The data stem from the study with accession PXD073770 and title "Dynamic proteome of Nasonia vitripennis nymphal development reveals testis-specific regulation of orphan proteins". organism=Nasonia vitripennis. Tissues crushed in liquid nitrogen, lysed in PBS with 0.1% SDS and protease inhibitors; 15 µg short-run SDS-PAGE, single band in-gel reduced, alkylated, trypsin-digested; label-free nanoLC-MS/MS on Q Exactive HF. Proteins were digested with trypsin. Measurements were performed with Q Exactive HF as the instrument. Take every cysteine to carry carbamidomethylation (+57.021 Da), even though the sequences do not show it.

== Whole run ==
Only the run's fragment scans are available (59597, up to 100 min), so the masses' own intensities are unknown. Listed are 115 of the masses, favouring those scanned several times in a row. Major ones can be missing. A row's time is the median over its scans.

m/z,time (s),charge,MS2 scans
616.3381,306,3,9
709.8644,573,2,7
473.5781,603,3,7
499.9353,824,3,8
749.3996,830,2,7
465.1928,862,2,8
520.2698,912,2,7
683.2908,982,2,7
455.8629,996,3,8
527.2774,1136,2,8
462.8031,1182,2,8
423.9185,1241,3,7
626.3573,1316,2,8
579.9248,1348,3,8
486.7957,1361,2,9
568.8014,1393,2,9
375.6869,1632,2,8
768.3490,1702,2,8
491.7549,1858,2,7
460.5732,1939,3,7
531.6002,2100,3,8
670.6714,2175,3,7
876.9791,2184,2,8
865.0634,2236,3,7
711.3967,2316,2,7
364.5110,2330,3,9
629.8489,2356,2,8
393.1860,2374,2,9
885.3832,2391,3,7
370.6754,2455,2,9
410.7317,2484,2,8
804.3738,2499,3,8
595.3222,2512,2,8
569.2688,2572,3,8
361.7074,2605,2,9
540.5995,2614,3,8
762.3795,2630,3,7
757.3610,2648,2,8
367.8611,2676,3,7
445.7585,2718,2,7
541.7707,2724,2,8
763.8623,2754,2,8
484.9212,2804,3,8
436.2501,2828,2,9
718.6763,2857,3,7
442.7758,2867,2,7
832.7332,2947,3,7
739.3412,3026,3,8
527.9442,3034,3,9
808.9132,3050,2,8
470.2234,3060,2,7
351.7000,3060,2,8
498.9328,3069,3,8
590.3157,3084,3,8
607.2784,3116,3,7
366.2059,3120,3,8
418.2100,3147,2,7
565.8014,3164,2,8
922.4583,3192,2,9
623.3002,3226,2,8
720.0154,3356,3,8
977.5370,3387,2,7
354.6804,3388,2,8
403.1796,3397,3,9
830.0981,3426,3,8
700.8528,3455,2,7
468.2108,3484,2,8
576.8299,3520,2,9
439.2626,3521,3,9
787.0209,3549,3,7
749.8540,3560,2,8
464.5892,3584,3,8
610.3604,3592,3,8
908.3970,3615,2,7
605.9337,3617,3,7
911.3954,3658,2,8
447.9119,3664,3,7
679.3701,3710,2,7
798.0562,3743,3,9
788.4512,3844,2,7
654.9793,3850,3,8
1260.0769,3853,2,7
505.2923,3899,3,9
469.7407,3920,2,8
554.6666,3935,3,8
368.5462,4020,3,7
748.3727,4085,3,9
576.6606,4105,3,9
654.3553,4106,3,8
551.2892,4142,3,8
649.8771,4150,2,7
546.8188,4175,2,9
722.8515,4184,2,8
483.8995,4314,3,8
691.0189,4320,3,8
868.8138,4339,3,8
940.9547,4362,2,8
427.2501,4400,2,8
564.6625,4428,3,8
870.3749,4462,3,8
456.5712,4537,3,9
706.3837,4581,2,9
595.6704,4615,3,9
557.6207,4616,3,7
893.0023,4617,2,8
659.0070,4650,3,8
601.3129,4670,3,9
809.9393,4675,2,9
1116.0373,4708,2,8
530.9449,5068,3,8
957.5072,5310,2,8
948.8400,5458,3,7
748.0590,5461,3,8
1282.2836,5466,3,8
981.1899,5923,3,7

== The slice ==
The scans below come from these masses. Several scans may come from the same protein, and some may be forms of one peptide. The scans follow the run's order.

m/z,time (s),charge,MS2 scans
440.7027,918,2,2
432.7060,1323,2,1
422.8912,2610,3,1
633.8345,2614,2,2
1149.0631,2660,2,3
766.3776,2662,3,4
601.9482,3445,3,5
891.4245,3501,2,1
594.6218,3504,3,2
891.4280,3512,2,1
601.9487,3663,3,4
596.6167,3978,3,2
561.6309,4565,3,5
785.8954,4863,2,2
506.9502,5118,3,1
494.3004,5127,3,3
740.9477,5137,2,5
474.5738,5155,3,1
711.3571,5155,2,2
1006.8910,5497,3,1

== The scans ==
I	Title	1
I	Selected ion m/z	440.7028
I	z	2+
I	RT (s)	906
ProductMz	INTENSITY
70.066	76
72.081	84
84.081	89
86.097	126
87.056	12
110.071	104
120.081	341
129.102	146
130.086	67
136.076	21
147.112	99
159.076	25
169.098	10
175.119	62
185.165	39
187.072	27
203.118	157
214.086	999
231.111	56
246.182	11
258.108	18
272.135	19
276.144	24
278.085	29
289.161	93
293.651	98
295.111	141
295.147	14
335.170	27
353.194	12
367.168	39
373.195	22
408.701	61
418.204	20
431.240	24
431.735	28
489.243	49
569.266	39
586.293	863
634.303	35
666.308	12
Ion assignments: 175.119 is y1, 289.161 is y2, 418.204 is y3, 489.243 is y4, 586.293 is y5, 293.651 is y5^2, 367.168 is y6^2, 295.111 is b2, 272.135 is y2-17, 569.266 is y5-17, 335.170 is y6-64^2, 231.111 is b2-64, 408.701 is precursor-64^2, 169.098 is int(PA), 70.066 is imm P, 87.056 is imm N, 120.081 is imm F
Best hit: FM(ox)PAENR, probability 0.99
Source protein: Uncharacterized protein (A0A7M7Q3P4)

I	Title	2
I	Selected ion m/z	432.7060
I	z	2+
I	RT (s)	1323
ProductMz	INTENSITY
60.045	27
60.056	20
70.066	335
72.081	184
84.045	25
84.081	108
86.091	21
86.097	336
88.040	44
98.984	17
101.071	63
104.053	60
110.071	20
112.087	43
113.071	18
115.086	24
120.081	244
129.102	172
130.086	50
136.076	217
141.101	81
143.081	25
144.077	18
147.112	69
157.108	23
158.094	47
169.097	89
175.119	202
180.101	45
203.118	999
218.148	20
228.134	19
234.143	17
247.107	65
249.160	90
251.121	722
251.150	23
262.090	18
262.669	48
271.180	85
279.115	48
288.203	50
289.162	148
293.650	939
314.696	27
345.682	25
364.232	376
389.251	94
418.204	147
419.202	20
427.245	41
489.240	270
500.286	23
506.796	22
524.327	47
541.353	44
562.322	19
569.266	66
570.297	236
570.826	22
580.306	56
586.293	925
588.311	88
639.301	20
Relative to scan 1, the neutral mass is about 15.99 Da lighter. Shared peaks include that scan's y1, y2, y3, y4, y5 and y5^2. Shifted by that mass: that scan's b2 to 279.115.
Ion assignments: 175.119 is y1, 289.162 is y2, 418.204 is y3, 489.240 is y4, 586.293 is y5, 293.650 is y5^2, 279.115 is b2, 157.108 is y1-18, 158.094 is y1-17, 569.266 is y5-17, 251.121 is a2, 141.101 is int(PA-28), 169.097 is int(PA), 70.066 is imm P, 84.045 is imm E-18, 104.053 is imm M, 112.087 is imm R-17, 120.081 is imm F
Best hit: FMPAENR, probability 0.99
Source protein: Uncharacterized protein (A0A7M7Q3P4)

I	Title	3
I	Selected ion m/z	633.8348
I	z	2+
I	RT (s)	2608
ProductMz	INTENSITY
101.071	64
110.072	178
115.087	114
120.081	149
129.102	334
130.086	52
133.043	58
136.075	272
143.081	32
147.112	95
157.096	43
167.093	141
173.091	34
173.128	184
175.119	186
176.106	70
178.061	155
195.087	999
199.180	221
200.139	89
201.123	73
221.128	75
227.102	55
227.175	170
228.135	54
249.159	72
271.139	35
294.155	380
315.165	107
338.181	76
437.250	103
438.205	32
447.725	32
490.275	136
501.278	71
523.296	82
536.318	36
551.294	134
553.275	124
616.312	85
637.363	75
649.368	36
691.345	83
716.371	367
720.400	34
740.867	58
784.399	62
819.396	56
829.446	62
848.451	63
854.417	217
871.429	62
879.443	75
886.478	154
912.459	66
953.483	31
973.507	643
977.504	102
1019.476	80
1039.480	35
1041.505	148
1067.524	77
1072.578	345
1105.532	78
Ion assignments: 175.119 is y1, 490.275 is y4, 716.371 is y6, 829.446 is y7, 886.478 is y8, 973.507 is y9, 1072.578 is y10, 195.087 is b2, 294.155 is b3, 438.205 is b5, 551.294 is b6, 167.093 is a2, 523.296 is a6, 227.102 is int(PE), 110.072 is imm H, 120.081 is imm F
Best hit: GHVSGLPEFPAR, probability 0.99
Source protein: Uncharacterized protein (A0A7M7Q3P4)
Further peaks fit a co-eluting peptide: ILEQM(ox)TVVYR (2+, m/z 634.34): 227.175 is b2, 338.181 is y2, 437.250 is y3, 536.318 is y4, 637.363 is y5, 784.399 is y6, 912.459 is y7, 1041.505 is y8

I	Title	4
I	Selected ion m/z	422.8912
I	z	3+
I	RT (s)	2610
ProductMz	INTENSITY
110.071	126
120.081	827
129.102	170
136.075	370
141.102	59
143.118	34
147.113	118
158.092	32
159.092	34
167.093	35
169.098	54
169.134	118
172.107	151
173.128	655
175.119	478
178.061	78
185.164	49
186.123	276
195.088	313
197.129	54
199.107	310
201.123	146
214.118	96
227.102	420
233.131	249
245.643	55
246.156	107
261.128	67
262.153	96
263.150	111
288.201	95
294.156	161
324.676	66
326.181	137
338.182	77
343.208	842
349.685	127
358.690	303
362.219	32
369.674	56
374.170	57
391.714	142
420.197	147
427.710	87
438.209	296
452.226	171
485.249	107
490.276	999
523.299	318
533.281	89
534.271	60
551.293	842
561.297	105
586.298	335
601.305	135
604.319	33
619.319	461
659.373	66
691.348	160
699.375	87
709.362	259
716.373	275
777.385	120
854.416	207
Same neutral mass as scan 3, in a different charge state and at about the same time. Shared peaks include that scan's b2, b3, b5, b6, y1, y4 and y6.
Ion assignments: 175.119 is y1, 246.156 is y2, 343.208 is y3, 172.107 is y3^2, 490.276 is y4, 245.643 is y4^2, 619.319 is y5, 716.373 is y6, 358.690 is y6^2, 195.088 is b2, 294.156 is b3, 438.209 is b5, 551.293 is b6, 324.676 is b7^2, 777.385 is b8, 158.092 is y1-17, 326.181 is y3-17, 601.305 is y5-18, 349.685 is y6-18^2, 420.197 is b5-18, 533.281 is b6-18, 167.093 is a2, 523.299 is a6, 141.102 is int(PA-28), 169.098 is int(PA), 199.107 is int(PE-28), 227.102 is int(PE), 374.170 is int(PEF), 110.071 is imm H, 120.081 is imm F
Best hit: GHVSGLPEFPAR, probability 0.99
Source protein: Uncharacterized protein (A0A7M7Q3P4)

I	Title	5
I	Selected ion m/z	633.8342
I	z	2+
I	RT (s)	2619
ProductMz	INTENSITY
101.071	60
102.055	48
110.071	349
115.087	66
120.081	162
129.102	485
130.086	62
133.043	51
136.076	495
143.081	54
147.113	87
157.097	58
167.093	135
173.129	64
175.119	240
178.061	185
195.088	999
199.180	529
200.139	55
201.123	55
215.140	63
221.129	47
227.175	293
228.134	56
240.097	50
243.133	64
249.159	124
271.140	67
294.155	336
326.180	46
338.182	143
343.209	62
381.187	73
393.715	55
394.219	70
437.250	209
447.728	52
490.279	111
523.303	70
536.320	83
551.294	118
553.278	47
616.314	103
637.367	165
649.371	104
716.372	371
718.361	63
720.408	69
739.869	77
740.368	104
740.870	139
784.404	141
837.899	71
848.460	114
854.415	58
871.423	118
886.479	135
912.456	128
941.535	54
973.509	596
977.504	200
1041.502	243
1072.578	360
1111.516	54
Same precursor as scan 3 and at about the same time. Recurring here: that scan's b3, b6, y1, y4, y6, y8, y9 and y10.
Ion assignments: 175.119 is y1, 343.209 is y3, 490.279 is y4, 716.372 is y6, 886.479 is y8, 973.509 is y9, 1072.578 is y10, 195.088 is b2, 294.155 is b3, 381.187 is b4, 551.294 is b6, 326.180 is y3-17, 167.093 is a2, 102.055 is imm E, 110.071 is imm H, 120.081 is imm F
Best hit: GHVSGLPEFPAR, probability 0.99
Source protein: Uncharacterized protein (A0A7M7Q3P4)
Further peaks fit a co-eluting peptide: ILEQM(ox)TVVYR (2+, m/z 634.34): 227.175 is b2, 338.182 is y2, 437.250 is y3, 536.320 is y4, 637.367 is y5, 784.404 is y6, 912.456 is y7, 1041.502 is y8

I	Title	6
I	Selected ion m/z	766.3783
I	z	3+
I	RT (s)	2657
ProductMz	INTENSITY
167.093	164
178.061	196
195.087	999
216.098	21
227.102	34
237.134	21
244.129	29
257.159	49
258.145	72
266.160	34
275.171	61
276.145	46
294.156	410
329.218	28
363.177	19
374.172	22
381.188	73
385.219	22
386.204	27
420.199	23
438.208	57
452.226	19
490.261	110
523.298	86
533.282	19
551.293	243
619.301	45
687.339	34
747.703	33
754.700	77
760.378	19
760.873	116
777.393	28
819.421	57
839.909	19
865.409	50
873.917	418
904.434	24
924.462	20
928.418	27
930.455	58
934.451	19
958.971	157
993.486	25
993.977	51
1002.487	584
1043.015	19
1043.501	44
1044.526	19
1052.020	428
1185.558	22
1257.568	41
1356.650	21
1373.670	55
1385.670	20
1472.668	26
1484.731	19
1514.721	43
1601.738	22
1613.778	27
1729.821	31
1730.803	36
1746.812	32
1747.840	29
Compared with scan 3, the neutral mass is about 1030.46 Da heavier. Shared peaks include that scan's b2, b3, b5 and b6. Moved by the same mass: scan 3's y6 to 1746.812 (y15 here).
Ion assignments: 275.171 is y2, 490.261 is y4, 619.301 is y5, 819.421 is y7, 934.451 is y8, 1373.670 is y12, 687.339 is y12^2, 760.873 is y13^2, 1746.812 is y15, 873.917 is y15^2, 930.455 is y16^2, 958.971 is y17^2, 1002.487 is y18^2, 1052.020 is y19^2, 195.087 is b2, 294.156 is b3, 381.188 is b4, 438.208 is b5, 551.293 is b6, 777.393 is b8, 924.462 is b9, 839.909 is b16^2, 904.434 is b17^2, 257.159 is y2-18, 258.145 is y2-17, 385.219 is y3-18, 386.204 is y3-17, 1356.650 is y12-17, 1729.821 is y15-17, 865.409 is y15-17^2, 993.486 is y18-18^2, 993.977 is y18-17^2, 1043.015 is y19-18^2, 1043.501 is y19-17^2, 276.145 is b3-18, 363.177 is b4-18, 420.199 is b5-18, 533.282 is b6-18, 167.093 is a2, 266.160 is a3, 523.298 is a6, 760.378 is precursor-18^3, 216.098 is int(SQ), 227.102 is int(PE), 237.134 is int(HV), 244.129 is int(VSG), 374.172 is int(PEF)
Best hit: GHVSGLPEFPARDDSIESQQK, probability 0.99
Source protein: Uncharacterized protein (A0A7M7Q3P4)

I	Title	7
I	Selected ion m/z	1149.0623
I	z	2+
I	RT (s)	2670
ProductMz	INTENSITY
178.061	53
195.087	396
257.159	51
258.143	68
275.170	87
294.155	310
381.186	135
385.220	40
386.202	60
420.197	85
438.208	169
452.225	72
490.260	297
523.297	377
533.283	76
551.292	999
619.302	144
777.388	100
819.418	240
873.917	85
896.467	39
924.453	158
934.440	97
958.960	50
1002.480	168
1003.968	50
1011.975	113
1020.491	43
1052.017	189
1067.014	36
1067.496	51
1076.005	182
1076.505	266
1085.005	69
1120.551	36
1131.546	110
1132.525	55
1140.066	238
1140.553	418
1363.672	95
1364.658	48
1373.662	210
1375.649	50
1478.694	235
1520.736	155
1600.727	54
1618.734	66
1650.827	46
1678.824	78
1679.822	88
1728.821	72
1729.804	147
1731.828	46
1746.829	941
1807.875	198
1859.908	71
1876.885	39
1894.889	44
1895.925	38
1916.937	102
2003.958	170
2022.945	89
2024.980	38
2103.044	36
Same neutral mass as scan 6, at another charge and at about the same time. Recurring here: that scan's y7, y8, y12, y15, y15^2, y17^2, y18^2 and y19^2.
Ion assignments: 275.170 is y2, 490.260 is y4, 619.302 is y5, 819.418 is y7, 934.440 is y8, 1373.662 is y12, 1520.736 is y13, 1746.829 is y15, 873.917 is y15^2, 1859.908 is y16, 1916.937 is y17, 958.960 is y17^2, 2003.958 is y18, 1002.480 is y18^2, 2103.044 is y19, 1052.017 is y19^2, 1120.551 is y20^2, 195.087 is b2, 294.155 is b3, 381.186 is b4, 438.208 is b5, 551.292 is b6, 777.388 is b8, 924.453 is b9, 1363.672 is b13, 1478.694 is b14, 1678.824 is b16, 1894.889 is b18, 2022.945 is b19, 1011.975 is b19^2, 1076.005 is b20^2, 257.159 is y2-18, 258.143 is y2-17, 385.220 is y3-18, 386.202 is y3-17, 1728.821 is y15-18, 1729.804 is y15-17, 420.197 is b5-18, 533.283 is b6-18, 1876.885 is b18-18, 1067.496 is b20-17^2, 523.297 is a6, 1650.827 is a16, 1140.553 is precursor-17^2, 1076.505 is b20^2 13C, 1679.822 is b16 13C
Best hit: GHVSGLPEFPARDDSIESQQK, probability 0.99
Source protein: Uncharacterized protein (A0A7M7Q3P4)

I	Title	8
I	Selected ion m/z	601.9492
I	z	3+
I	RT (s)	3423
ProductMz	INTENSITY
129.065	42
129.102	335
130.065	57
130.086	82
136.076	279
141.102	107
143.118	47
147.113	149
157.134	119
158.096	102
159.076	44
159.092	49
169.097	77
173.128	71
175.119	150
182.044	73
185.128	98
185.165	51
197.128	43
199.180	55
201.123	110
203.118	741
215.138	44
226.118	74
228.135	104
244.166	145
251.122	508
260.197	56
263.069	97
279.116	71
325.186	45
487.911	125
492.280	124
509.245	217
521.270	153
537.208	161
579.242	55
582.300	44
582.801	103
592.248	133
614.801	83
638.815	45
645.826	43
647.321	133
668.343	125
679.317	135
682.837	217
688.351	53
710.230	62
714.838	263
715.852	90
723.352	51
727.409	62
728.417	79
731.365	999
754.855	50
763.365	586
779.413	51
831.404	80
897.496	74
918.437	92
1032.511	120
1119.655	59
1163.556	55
Compared with scan 2, this peptide measures about 939.43 Da heavier. Recurring here: scan 2's b2 and y1. Shifted by that mass, divided by the ion's charge: scan 2's y5^2 to 763.365 (y12^2 here).
Ion assignments: 175.119 is y1, 614.801 is y9^2, 679.317 is y10^2, 714.838 is y11^2, 763.365 is y12^2, 509.245 is y12^3, 279.116 is b2, 582.801 is y9-64^2, 647.321 is y10-64^2, 682.837 is y11-64^2, 731.365 is y12-64^2, 754.855 is y12-17^2, 251.122 is a2
Best hit: FMPAENRDNFFIM(ox)R, probability 0.90
Source protein: Uncharacterized protein (A0A7M7Q3P4)

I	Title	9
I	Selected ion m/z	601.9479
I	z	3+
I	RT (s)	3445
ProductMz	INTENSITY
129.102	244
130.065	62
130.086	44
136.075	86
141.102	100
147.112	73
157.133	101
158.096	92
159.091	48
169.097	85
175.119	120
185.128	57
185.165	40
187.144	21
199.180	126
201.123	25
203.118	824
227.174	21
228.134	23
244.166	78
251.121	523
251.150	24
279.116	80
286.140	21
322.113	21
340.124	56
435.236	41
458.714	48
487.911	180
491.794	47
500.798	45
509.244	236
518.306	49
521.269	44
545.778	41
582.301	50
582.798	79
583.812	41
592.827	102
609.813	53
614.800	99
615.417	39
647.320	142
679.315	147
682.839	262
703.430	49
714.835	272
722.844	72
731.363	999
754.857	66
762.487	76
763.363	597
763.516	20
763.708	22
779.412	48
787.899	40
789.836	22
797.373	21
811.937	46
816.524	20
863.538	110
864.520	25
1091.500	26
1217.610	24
The same precursor as scan 8 and at about the same time. Shared peaks include scan 8's b2, y1, y9^2, y10^2, y11^2, y12^2 and y12^3.
Ion assignments: 175.119 is y1, 435.236 is y3, 582.301 is y4, 614.800 is y9^2, 679.315 is y10^2, 714.835 is y11^2, 763.363 is y12^2, 509.244 is y12^3, 279.116 is b2, 518.306 is y4-64, 779.412 is y6-64, 582.798 is y9-64^2, 647.320 is y10-64^2, 682.839 is y11-64^2, 731.363 is y12-64^2, 754.857 is y12-17^2, 251.121 is a2
Best hit: FMPAENRDNFFIM(ox)R, probability 0.99
Source protein: Uncharacterized protein (A0A7M7Q3P4)

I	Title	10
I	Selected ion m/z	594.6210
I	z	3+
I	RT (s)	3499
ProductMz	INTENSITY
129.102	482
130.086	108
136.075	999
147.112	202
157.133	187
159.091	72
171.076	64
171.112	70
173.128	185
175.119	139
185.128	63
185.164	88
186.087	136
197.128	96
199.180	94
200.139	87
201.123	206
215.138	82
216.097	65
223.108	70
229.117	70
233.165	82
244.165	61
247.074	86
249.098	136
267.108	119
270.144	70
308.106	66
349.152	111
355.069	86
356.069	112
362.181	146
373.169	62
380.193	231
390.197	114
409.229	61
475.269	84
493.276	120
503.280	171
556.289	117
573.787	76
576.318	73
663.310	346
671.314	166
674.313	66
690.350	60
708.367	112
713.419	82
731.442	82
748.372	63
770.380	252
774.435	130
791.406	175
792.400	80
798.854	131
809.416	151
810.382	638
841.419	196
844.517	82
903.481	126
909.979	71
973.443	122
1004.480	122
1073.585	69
Ion assignments: 147.112 is y1, 390.197 is y3, 503.280 is y4, 663.310 is y5, 810.382 is y6, 973.443 is y7, 267.108 is b2, 380.193 is b3, 493.276 is b4, 708.367 is b6, 809.416 is b7, 129.102 is y1-18, 130.086 is y1-17, 373.169 is y3-17, 249.098 is b2-18, 362.181 is b3-18, 475.269 is b4-18, 576.318 is b5-18, 690.350 is b6-18, 791.406 is b7-18, 197.128 is int(IT-18), 215.138 is int(IT), 216.097 is int(TN), 308.106 is int(FC), 136.075 is imm Y
Best hit: EHLITNTYFCLNEK, probability 0.99
Source protein: Uncharacterized protein (A0A7M7Q3P4)

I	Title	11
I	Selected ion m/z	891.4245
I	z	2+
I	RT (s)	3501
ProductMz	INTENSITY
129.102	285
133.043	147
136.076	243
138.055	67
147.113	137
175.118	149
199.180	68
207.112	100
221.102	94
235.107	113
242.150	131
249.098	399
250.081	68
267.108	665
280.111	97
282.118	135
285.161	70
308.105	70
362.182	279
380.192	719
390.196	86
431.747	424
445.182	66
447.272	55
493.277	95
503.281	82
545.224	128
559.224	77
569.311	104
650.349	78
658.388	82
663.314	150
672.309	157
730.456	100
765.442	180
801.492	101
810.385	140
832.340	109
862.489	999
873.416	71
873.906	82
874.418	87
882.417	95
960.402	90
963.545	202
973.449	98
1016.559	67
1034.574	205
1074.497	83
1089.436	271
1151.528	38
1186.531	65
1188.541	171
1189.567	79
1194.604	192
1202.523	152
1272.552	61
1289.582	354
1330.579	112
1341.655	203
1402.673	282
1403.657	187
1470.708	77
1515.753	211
The same neutral mass as scan 10, in a different charge state and at about the same time. Recurring here: scan 10's b3, b4, y1, y3, y4, y5, y6 and y7.
Ion assignments: 147.113 is y1, 390.196 is y3, 503.281 is y4, 663.314 is y5, 810.385 is y6, 973.449 is y7, 1074.497 is y8, 1188.541 is y9, 1289.582 is y10, 1402.673 is y11, 1515.753 is y12, 267.108 is b2, 380.192 is b3, 493.277 is b4, 129.102 is y1-18, 1272.552 is y10-17, 249.098 is b2-18, 362.182 is b3-18, 882.417 is precursor-18^2, 280.111 is int(FC-28), 308.105 is int(FC), 133.043 is imm C(cam), 136.076 is imm Y
Best hit: EHLITNTYFCLNEK, probability 0.90
Source protein: Uncharacterized protein (A0A7M7Q3P4)

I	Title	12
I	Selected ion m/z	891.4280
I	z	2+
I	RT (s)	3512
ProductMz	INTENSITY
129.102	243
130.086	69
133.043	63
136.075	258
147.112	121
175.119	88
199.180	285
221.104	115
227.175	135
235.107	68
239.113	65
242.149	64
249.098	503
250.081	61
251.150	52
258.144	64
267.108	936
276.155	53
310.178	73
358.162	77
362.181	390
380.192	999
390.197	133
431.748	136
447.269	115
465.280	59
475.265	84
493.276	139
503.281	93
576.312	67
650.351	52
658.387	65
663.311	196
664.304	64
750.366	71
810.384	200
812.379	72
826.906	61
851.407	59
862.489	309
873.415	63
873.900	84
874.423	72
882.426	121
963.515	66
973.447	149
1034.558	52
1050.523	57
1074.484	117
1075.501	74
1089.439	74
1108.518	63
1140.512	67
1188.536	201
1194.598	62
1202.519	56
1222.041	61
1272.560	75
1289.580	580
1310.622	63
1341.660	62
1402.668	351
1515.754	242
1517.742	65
Same neutral mass as scan 10, in a different charge state and at about the same time. The peaks in common include that scan's b3, b4, y1, y3, y4, y5, y6 and y7.
Ion assignments: 147.112 is y1, 276.155 is y2, 390.197 is y3, 503.281 is y4, 663.311 is y5, 810.384 is y6, 973.447 is y7, 1074.484 is y8, 1188.536 is y9, 1289.580 is y10, 1402.668 is y11, 1515.754 is y12, 826.906 is y13^2, 267.108 is b2, 380.192 is b3, 493.276 is b4, 129.102 is y1-18, 130.086 is y1-17, 258.144 is y2-18, 1272.560 is y10-17, 249.098 is b2-18, 362.181 is b3-18, 475.265 is b4-18, 576.312 is b5-18, 239.113 is a2, 465.280 is a4, 882.426 is precursor-18^2, 199.180 is int(LI-28), 227.175 is int(LI), 251.150 is int(HL), 133.043 is imm C(cam), 136.075 is imm Y
Best hit: EHLITNTYFCLNEK, probability 0.99
Source protein: Uncharacterized protein (A0A7M7Q3P4)

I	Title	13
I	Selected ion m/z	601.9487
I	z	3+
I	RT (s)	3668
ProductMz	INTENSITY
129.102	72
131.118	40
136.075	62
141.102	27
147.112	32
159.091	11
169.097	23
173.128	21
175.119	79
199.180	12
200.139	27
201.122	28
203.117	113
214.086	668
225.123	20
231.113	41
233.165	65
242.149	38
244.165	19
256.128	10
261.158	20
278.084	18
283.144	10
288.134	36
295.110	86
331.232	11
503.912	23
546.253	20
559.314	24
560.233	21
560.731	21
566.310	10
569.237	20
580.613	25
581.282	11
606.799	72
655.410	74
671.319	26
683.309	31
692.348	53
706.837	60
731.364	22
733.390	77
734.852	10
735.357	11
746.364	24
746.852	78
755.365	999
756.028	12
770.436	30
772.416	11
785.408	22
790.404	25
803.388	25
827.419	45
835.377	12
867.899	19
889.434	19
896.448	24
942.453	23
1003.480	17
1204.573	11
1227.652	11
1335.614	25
Against scan 1, the neutral mass is about 923.43 Da heavier. The peaks in common include scan 1's b2 and y1. Shifted by that mass, divided by the ion's charge: that scan's y5^2 to 755.365 (y12^2 here).
Ion assignments: 175.119 is y1, 566.310 is y4, 827.419 is y6, 942.453 is y7, 606.799 is y9^2, 671.319 is y10^2, 706.837 is y11^2, 755.365 is y12^2, 503.912 is y12^3, 295.110 is b2, 746.364 is y12-18^2, 746.852 is y12-17^2, 231.113 is b2-64, 580.613 is precursor-64^3, 141.102 is int(PA-28), 169.097 is int(PA), 233.165 is int(FI-28), 261.158 is int(FI), 683.309 is int(PAENRD)
Best hit: FM(ox)PAENRDNFFIMR, probability 0.99
Source protein: Uncharacterized protein (A0A7M7Q3P4)

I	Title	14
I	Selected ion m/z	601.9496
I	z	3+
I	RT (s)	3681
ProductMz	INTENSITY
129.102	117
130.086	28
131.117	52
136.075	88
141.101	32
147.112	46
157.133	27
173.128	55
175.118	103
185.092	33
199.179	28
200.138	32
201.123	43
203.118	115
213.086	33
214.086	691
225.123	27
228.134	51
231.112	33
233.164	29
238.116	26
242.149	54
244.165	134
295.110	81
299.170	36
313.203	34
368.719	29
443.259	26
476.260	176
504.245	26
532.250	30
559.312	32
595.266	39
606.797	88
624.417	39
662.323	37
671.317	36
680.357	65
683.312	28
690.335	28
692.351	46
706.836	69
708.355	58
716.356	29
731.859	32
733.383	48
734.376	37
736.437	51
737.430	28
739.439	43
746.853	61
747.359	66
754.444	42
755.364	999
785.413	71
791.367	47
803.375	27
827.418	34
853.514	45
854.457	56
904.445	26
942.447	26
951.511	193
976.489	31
Same precursor as scan 13 and at about the same time. The peaks in common include scan 13's b2, y1, y6, y7, y9^2, y10^2, y11^2 and y12^2.
Ion assignments: 175.118 is y1, 827.418 is y6, 942.447 is y7, 606.797 is y9^2, 671.317 is y10^2, 706.836 is y11^2, 755.364 is y12^2, 295.110 is b2, 746.853 is y12-17^2, 231.112 is b2-64, 683.312 is int(PAENRD), 747.359 is y12-17^2 13C
Best hit: FM(ox)PAENRDNFFIMR, probability 0.99
Source protein: Uncharacterized protein (A0A7M7Q3P4)
Further peaks fit a co-eluting peptide: LSKNPLTVPDDGPLLPK (3+, m/z 602.01): 147.112 is y1, 201.123 is b2, 244.165 is y2, 443.259 is b4, 754.444 is b7, 853.514 is b8, 854.457 is y8, 951.511 is y9

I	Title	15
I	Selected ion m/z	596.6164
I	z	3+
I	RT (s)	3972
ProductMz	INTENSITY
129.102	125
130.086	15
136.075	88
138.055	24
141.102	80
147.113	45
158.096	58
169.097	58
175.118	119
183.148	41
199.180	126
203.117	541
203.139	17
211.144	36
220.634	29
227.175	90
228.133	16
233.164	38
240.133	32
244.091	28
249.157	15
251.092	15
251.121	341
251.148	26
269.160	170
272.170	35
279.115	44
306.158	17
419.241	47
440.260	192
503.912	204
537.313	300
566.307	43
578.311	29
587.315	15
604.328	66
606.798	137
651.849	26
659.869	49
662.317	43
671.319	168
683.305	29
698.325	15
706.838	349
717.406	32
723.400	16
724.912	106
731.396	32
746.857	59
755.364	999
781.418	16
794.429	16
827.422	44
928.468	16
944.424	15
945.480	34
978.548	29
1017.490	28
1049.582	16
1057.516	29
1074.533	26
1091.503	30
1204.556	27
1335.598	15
Relative to scan 9, this peptide measures about 15.99 Da lighter. The peaks in common include scan 9's b2 and y1. Shifted by that mass, divided by the ion's charge: that scan's y3 to 419.241, y4 to 566.307, y9^2 to 606.798, y10^2 to 671.319, y11^2 to 706.838.
Ion assignments: 175.118 is y1, 306.158 is y2, 419.241 is y3, 566.307 is y4, 827.422 is y6, 606.798 is y9^2, 671.319 is y10^2, 706.838 is y11^2, 755.364 is y12^2, 503.912 is y12^3, 279.115 is b2, 662.317 is y10-18^2, 698.325 is y11-17^2, 746.857 is y12-17^2, 251.121 is a2, 141.102 is int(PA-28), 169.097 is int(PA), 244.091 is int(EN), 683.305 is int(PAENRD)
Best hit: FMPAENRDNFFIMR, probability 0.99
Source protein: Uncharacterized protein (A0A7M7Q3P4)

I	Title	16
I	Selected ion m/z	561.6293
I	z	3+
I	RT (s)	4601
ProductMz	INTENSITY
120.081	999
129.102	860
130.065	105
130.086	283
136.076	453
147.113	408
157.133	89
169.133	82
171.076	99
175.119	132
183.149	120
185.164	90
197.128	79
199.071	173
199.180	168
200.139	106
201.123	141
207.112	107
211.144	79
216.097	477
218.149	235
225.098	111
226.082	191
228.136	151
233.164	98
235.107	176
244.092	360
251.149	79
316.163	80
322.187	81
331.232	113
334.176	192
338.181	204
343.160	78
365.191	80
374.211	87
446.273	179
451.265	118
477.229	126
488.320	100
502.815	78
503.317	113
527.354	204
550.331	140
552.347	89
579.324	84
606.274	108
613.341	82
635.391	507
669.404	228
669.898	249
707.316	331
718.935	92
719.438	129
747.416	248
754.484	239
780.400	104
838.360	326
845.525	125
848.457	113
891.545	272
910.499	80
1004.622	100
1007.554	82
Ion assignments: 147.113 is y1, 477.229 is y4, 606.274 is y5, 707.316 is y6, 838.360 is y7, 488.320 is b4, 635.391 is b5, 845.525 is b7, 129.102 is y1-18, 130.086 is y1-17, 211.144 is b2-17, 120.081 is imm F
Best hit: KVFLFPLMTEDQSK, probability 0.90
Source protein: Uncharacterized protein (A0A7M7Q3P4)
Further peaks fit a co-eluting peptide: NEVSFVIHNLPVIAK (3+, m/z 560.65): 218.149 is y2, 244.092 is b2, 331.232 is y3, 343.160 is b3, 527.354 is y5, 754.484 is y7, 891.545 is y8, 1004.622 is y9

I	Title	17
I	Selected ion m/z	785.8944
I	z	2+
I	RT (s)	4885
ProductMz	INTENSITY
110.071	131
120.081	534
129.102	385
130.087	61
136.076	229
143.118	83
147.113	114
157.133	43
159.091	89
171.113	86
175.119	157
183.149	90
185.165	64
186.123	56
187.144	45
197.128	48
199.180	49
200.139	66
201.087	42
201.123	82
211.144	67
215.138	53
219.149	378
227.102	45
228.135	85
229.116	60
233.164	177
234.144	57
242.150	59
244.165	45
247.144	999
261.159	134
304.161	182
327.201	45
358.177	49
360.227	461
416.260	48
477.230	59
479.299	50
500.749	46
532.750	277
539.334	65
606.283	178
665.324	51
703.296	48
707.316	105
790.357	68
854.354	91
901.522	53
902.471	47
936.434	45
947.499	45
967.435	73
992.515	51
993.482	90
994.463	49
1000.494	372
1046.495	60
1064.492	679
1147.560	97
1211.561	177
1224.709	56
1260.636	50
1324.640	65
Compared with scan 16, this peptide measures about 112.09 Da lighter. The peaks in common include that scan's y1, y4 and y6.
Ion assignments: 147.113 is y1, 234.144 is y2, 477.230 is y4, 707.316 is y6, 854.354 is y7, 967.435 is y8, 1064.492 is y9, 532.750 is y9^2, 1211.561 is y10, 1324.640 is y11, 247.144 is b2, 360.227 is b3, 129.102 is y1-18, 130.087 is y1-17, 790.357 is y7-64, 1000.494 is y9-64, 500.749 is y9-64^2, 1147.560 is y10-64, 901.522 is b8-64, 947.499 is b8-18, 219.149 is a2, 183.149 is int(PL-28), 211.144 is int(PL), 233.164 is int(FL-28), 261.159 is int(FL), 358.177 is int(PLM(ox)), 703.296 is int(PLM(ox)TED), 120.081 is imm F
Best hit: VFLFPLM(ox)TEDQSK, probability 0.99
Source protein: Uncharacterized protein (A0A7M7Q3P4)

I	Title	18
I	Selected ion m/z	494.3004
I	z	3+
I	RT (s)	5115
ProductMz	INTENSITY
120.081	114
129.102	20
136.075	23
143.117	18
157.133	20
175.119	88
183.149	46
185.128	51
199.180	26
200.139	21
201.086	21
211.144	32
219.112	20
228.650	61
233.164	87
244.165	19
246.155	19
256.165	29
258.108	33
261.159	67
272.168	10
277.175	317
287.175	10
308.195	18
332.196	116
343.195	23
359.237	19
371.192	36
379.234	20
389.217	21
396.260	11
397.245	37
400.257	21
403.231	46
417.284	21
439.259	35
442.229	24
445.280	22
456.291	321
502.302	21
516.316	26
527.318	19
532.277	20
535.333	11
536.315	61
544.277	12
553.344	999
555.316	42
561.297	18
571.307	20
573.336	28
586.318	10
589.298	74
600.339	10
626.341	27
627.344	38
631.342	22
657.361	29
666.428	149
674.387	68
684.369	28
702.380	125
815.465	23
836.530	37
Ion assignments: 175.119 is y1, 246.155 is y2, 359.237 is y3, 456.291 is y4, 228.650 is y4^2, 553.344 is y5, 277.175 is y5^2, 666.428 is y6, 836.530 is y8, 261.159 is b2, 332.196 is b3, 445.280 is b4, 516.316 is b5, 702.380 is b7, 815.465 is b8, 536.315 is y5-17, 627.344 is b6-18, 684.369 is b7-18, 233.164 is a2, 417.284 is a4, 674.387 is a7, 157.133 is int(AL-28), 183.149 is int(LP-28), 185.128 is int(AL), 201.086 is int(AE), 211.144 is int(LP), 219.112 is int(FA), 256.165 is int(ALA), 258.108 is int(AEG), 308.195 is int(LPP), 371.192 is int(LAEG), 379.234 is int(PPIA), 403.231 is int(FALA), 120.081 is imm F
Best hit: IFALAEGILPPIAR, probability 0.99
Source protein: Uncharacterized protein (A0A7M7Q3P4)

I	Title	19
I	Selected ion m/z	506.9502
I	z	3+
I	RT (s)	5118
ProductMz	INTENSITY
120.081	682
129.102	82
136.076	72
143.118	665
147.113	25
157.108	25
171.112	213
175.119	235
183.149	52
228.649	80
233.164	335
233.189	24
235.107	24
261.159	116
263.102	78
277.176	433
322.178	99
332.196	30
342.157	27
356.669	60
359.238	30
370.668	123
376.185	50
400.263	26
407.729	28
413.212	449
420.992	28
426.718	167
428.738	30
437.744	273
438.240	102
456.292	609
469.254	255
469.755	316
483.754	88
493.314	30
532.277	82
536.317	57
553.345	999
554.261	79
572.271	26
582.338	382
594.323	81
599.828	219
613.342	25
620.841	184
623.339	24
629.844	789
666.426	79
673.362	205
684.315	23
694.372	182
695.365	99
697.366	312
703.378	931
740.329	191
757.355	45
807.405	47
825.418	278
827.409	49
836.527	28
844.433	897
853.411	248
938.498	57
Against scan 18, the neutral mass is about 37.95 Da heavier. Recurring here: scan 18's y1, y3, y4, y4^2, y5, y5^2, y6 and y8. Shifted by that mass: scan 18's b7 to 740.329, b8 to 853.411.
Ion assignments: 175.119 is y1, 359.238 is y3, 456.292 is y4, 228.649 is y4^2, 553.345 is y5, 277.176 is y5^2, 666.426 is y6, 836.527 is y8, 594.323 is y11^2, 629.844 is y12^2, 703.378 is y13^2, 469.254 is y13^3, 261.159 is b2, 332.196 is b3, 740.329 is b7, 853.411 is b8, 157.108 is y1-18, 536.317 is y5-17, 620.841 is y12-18^2, 694.372 is y13-18^2, 233.164 is a2, 825.418 is a8, 143.118 is int(GI-28), 171.112 is int(GI), 120.081 is imm F
Best hit: IFALAEGILPPIAR with a calcium ion in place of two protons (+37.947 Da) (unlocalised), probability 0.90
Source protein: Uncharacterized protein (A0A7M7Q3P4)

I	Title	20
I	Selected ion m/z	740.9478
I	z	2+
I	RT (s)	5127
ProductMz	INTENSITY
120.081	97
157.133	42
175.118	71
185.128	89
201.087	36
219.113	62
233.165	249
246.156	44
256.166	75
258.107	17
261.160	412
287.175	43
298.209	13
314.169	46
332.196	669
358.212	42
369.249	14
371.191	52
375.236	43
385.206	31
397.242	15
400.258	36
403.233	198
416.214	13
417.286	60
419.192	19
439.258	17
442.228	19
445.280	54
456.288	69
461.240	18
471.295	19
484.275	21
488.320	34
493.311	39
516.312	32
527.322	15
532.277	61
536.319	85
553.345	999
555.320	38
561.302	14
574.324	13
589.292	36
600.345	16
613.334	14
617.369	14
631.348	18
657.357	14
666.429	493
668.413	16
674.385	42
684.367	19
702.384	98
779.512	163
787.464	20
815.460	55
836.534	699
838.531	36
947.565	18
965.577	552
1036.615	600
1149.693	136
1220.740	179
Same neutral mass as scan 18, in a different charge state and at about the same time. The peaks in common include scan 18's b7, b8, y1, y2, y4, y5, y6 and y8.
Ion assignments: 175.118 is y1, 246.156 is y2, 456.288 is y4, 553.345 is y5, 666.429 is y6, 779.512 is y7, 836.534 is y8, 965.577 is y9, 1036.615 is y10, 1149.693 is y11, 1220.740 is y12, 261.160 is b2, 332.196 is b3, 445.280 is b4, 516.312 is b5, 702.384 is b7, 815.460 is b8, 536.319 is y5-17, 947.565 is y9-18, 684.367 is b7-18, 233.165 is a2, 417.286 is a4, 488.320 is a5, 674.385 is a7, 787.464 is a8, 157.133 is int(AL-28), 185.128 is int(AL), 201.087 is int(AE), 219.113 is int(FA), 256.166 is int(ALA), 258.107 is int(AEG), 314.169 is int(LAE), 371.191 is int(LAEG), 385.206 is int(ALAE), 403.233 is int(FALA), 120.081 is imm F
Best hit: IFALAEGILPPIAR, probability 0.99
Source protein: Uncharacterized protein (A0A7M7Q3P4)

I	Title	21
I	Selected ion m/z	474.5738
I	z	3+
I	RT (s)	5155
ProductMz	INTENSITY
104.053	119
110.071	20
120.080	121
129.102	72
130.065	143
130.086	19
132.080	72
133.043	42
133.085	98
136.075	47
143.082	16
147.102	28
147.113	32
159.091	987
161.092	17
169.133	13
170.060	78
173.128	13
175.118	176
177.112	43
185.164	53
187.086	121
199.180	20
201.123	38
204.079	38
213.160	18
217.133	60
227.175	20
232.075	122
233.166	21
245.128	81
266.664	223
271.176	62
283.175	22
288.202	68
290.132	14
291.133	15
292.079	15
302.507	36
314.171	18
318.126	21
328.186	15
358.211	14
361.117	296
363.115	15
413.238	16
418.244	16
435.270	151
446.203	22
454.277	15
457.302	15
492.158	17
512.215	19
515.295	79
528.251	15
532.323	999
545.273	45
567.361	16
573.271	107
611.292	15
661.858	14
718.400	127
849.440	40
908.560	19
Ion assignments: 175.118 is y1, 288.202 is y2, 435.270 is y3, 532.323 is y4, 266.664 is y4^2, 718.400 is y5, 849.440 is y6, 232.075 is b2, 361.117 is b3, 573.271 is b5, 271.176 is y2-17, 418.244 is y3-17, 515.295 is y4-17, 133.043 is a1, 204.079 is a2, 545.273 is a5, 185.164 is int(LV-28), 213.160 is int(LV), 217.133 is int(PF-28), 245.128 is int(PF), 290.132 is int(MW-28), 314.171 is int(AEL), 318.126 is int(MW), 358.211 is int(PFI), 413.238 is int(AELV), 104.053 is imm M, 120.080 is imm F, 159.091 is imm W
Best hit: CAELVMWPFIR, probability 0.99
Source protein: Uncharacterized protein (A0A7M7Q3P4)

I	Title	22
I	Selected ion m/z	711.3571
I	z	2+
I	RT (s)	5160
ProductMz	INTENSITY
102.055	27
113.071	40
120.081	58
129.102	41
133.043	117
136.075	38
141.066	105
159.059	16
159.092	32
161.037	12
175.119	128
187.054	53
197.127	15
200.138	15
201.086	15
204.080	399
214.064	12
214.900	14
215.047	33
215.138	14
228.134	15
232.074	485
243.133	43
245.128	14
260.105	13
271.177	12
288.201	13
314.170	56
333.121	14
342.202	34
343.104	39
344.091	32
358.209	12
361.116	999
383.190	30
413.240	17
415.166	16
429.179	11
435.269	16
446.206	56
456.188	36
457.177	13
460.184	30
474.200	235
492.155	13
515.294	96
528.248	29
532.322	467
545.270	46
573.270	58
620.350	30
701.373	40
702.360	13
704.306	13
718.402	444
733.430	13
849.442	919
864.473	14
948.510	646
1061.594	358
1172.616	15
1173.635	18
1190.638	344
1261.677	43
The same neutral mass as scan 21, at another charge and at about the same time. Shared peaks include scan 21's b3, b5, y1, y2, y3, y4, y5 and y6.
Ion assignments: 175.119 is y1, 288.201 is y2, 435.269 is y3, 532.322 is y4, 718.402 is y5, 849.442 is y6, 948.510 is y7, 1061.594 is y8, 1190.638 is y9, 1261.677 is y10, 232.074 is b2, 361.116 is b3, 474.200 is b4, 573.270 is b5, 704.306 is b6, 271.177 is y2-17, 515.294 is y4-17, 701.373 is y5-17, 1172.616 is y9-18, 214.064 is b2-18, 343.104 is b3-18, 456.188 is b4-18, 133.043 is a1, 204.080 is a2, 333.121 is a3, 446.206 is a4, 545.270 is a5, 201.086 is int(AE), 215.138 is int(EL-28), 243.133 is int(EL), 245.128 is int(PF), 314.170 is int(AEL), 342.202 is int(ELV), 358.209 is int(PFI), 413.240 is int(AELV), 102.055 is imm E, 120.081 is imm F, 159.092 is imm W
Best hit: CAELVMWPFIR, probability 0.99
Source protein: Uncharacterized protein (A0A7M7Q3P4)

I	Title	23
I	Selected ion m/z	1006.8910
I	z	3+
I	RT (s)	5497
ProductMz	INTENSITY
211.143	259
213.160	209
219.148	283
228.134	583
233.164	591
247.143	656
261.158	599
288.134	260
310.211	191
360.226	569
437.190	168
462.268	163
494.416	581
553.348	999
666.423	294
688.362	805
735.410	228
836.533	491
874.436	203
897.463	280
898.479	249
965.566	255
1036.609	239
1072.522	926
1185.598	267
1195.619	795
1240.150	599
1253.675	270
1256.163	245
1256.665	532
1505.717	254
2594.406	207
Ion assignments: 553.348 is y5, 666.423 is y6, 836.533 is y8, 965.566 is y9, 1036.609 is y10, 247.143 is b2, 360.226 is b3, 219.148 is a2
Best hit: VFLFPLMTEDQSKIFALAEGILPPIAR selected as M+2, probability 0.65; or VFLFPLMTEDQ(deam)SKIFALAEGILPPIAR selected as M+1, probability 0.25
Either deamidation, or the instrument picked a heavier isotope.
Source protein: Uncharacterized protein (A0A7M7Q3P4)

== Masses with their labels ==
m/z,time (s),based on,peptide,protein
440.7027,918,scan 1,FM(ox)PAENR,Uncharacterized protein (A0A7M7Q3P4)
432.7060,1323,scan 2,FMPAENR,Uncharacterized protein (A0A7M7Q3P4)
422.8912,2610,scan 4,GHVSGLPEFPAR,Uncharacterized protein (A0A7M7Q3P4)
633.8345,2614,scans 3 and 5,GHVSGLPEFPAR,Uncharacterized protein (A0A7M7Q3P4)
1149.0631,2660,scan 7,GHVSGLPEFPARDDSIESQQK,Uncharacterized protein (A0A7M7Q3P4)
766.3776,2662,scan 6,GHVSGLPEFPARDDSIESQQK,Uncharacterized protein (A0A7M7Q3P4)
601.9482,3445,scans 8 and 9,FMPAENRDNFFIM(ox)R,Uncharacterized protein (A0A7M7Q3P4)
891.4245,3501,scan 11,EHLITNTYFCLNEK,Uncharacterized protein (A0A7M7Q3P4)
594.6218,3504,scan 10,EHLITNTYFCLNEK,Uncharacterized protein (A0A7M7Q3P4)
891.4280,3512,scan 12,EHLITNTYFCLNEK,Uncharacterized protein (A0A7M7Q3P4)
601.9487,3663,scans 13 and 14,FM(ox)PAENRDNFFIMR,Uncharacterized protein (A0A7M7Q3P4)
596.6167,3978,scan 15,FMPAENRDNFFIMR,Uncharacterized protein (A0A7M7Q3P4)
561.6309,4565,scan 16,KVFLFPLMTEDQSK,Uncharacterized protein (A0A7M7Q3P4)
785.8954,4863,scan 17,VFLFPLM(ox)TEDQSK,Uncharacterized protein (A0A7M7Q3P4)
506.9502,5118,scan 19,"IFALAEGILPPIAR and a calcium ion in place of two protons (+37.947 Da), position not fixed by the fragments",Uncharacterized protein (A0A7M7Q3P4)
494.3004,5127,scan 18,IFALAEGILPPIAR,Uncharacterized protein (A0A7M7Q3P4)
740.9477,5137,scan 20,IFALAEGILPPIAR,Uncharacterized protein (A0A7M7Q3P4)
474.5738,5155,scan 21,CAELVMWPFIR,Uncharacterized protein (A0A7M7Q3P4)
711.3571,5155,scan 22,CAELVMWPFIR,Uncharacterized protein (A0A7M7Q3P4)
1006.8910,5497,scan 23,VFLFPLMTEDQSKIFALAEGILPPIAR selected as M+2 (uncertain),Uncharacterized protein (A0A7M7Q3P4)

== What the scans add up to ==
- Scans 1, 2, 3, 4, 5, 6, 7, 8, 9, 10, 11, 12, 13, 14, 15, 16, 17, 18, 19, 20, 21, 22 and 23: 10 peptides of Uncharacterized protein (A0A7M7Q3P4). These scans cover residues 837-878, 884-915 and 922-935 of its 2013 residues.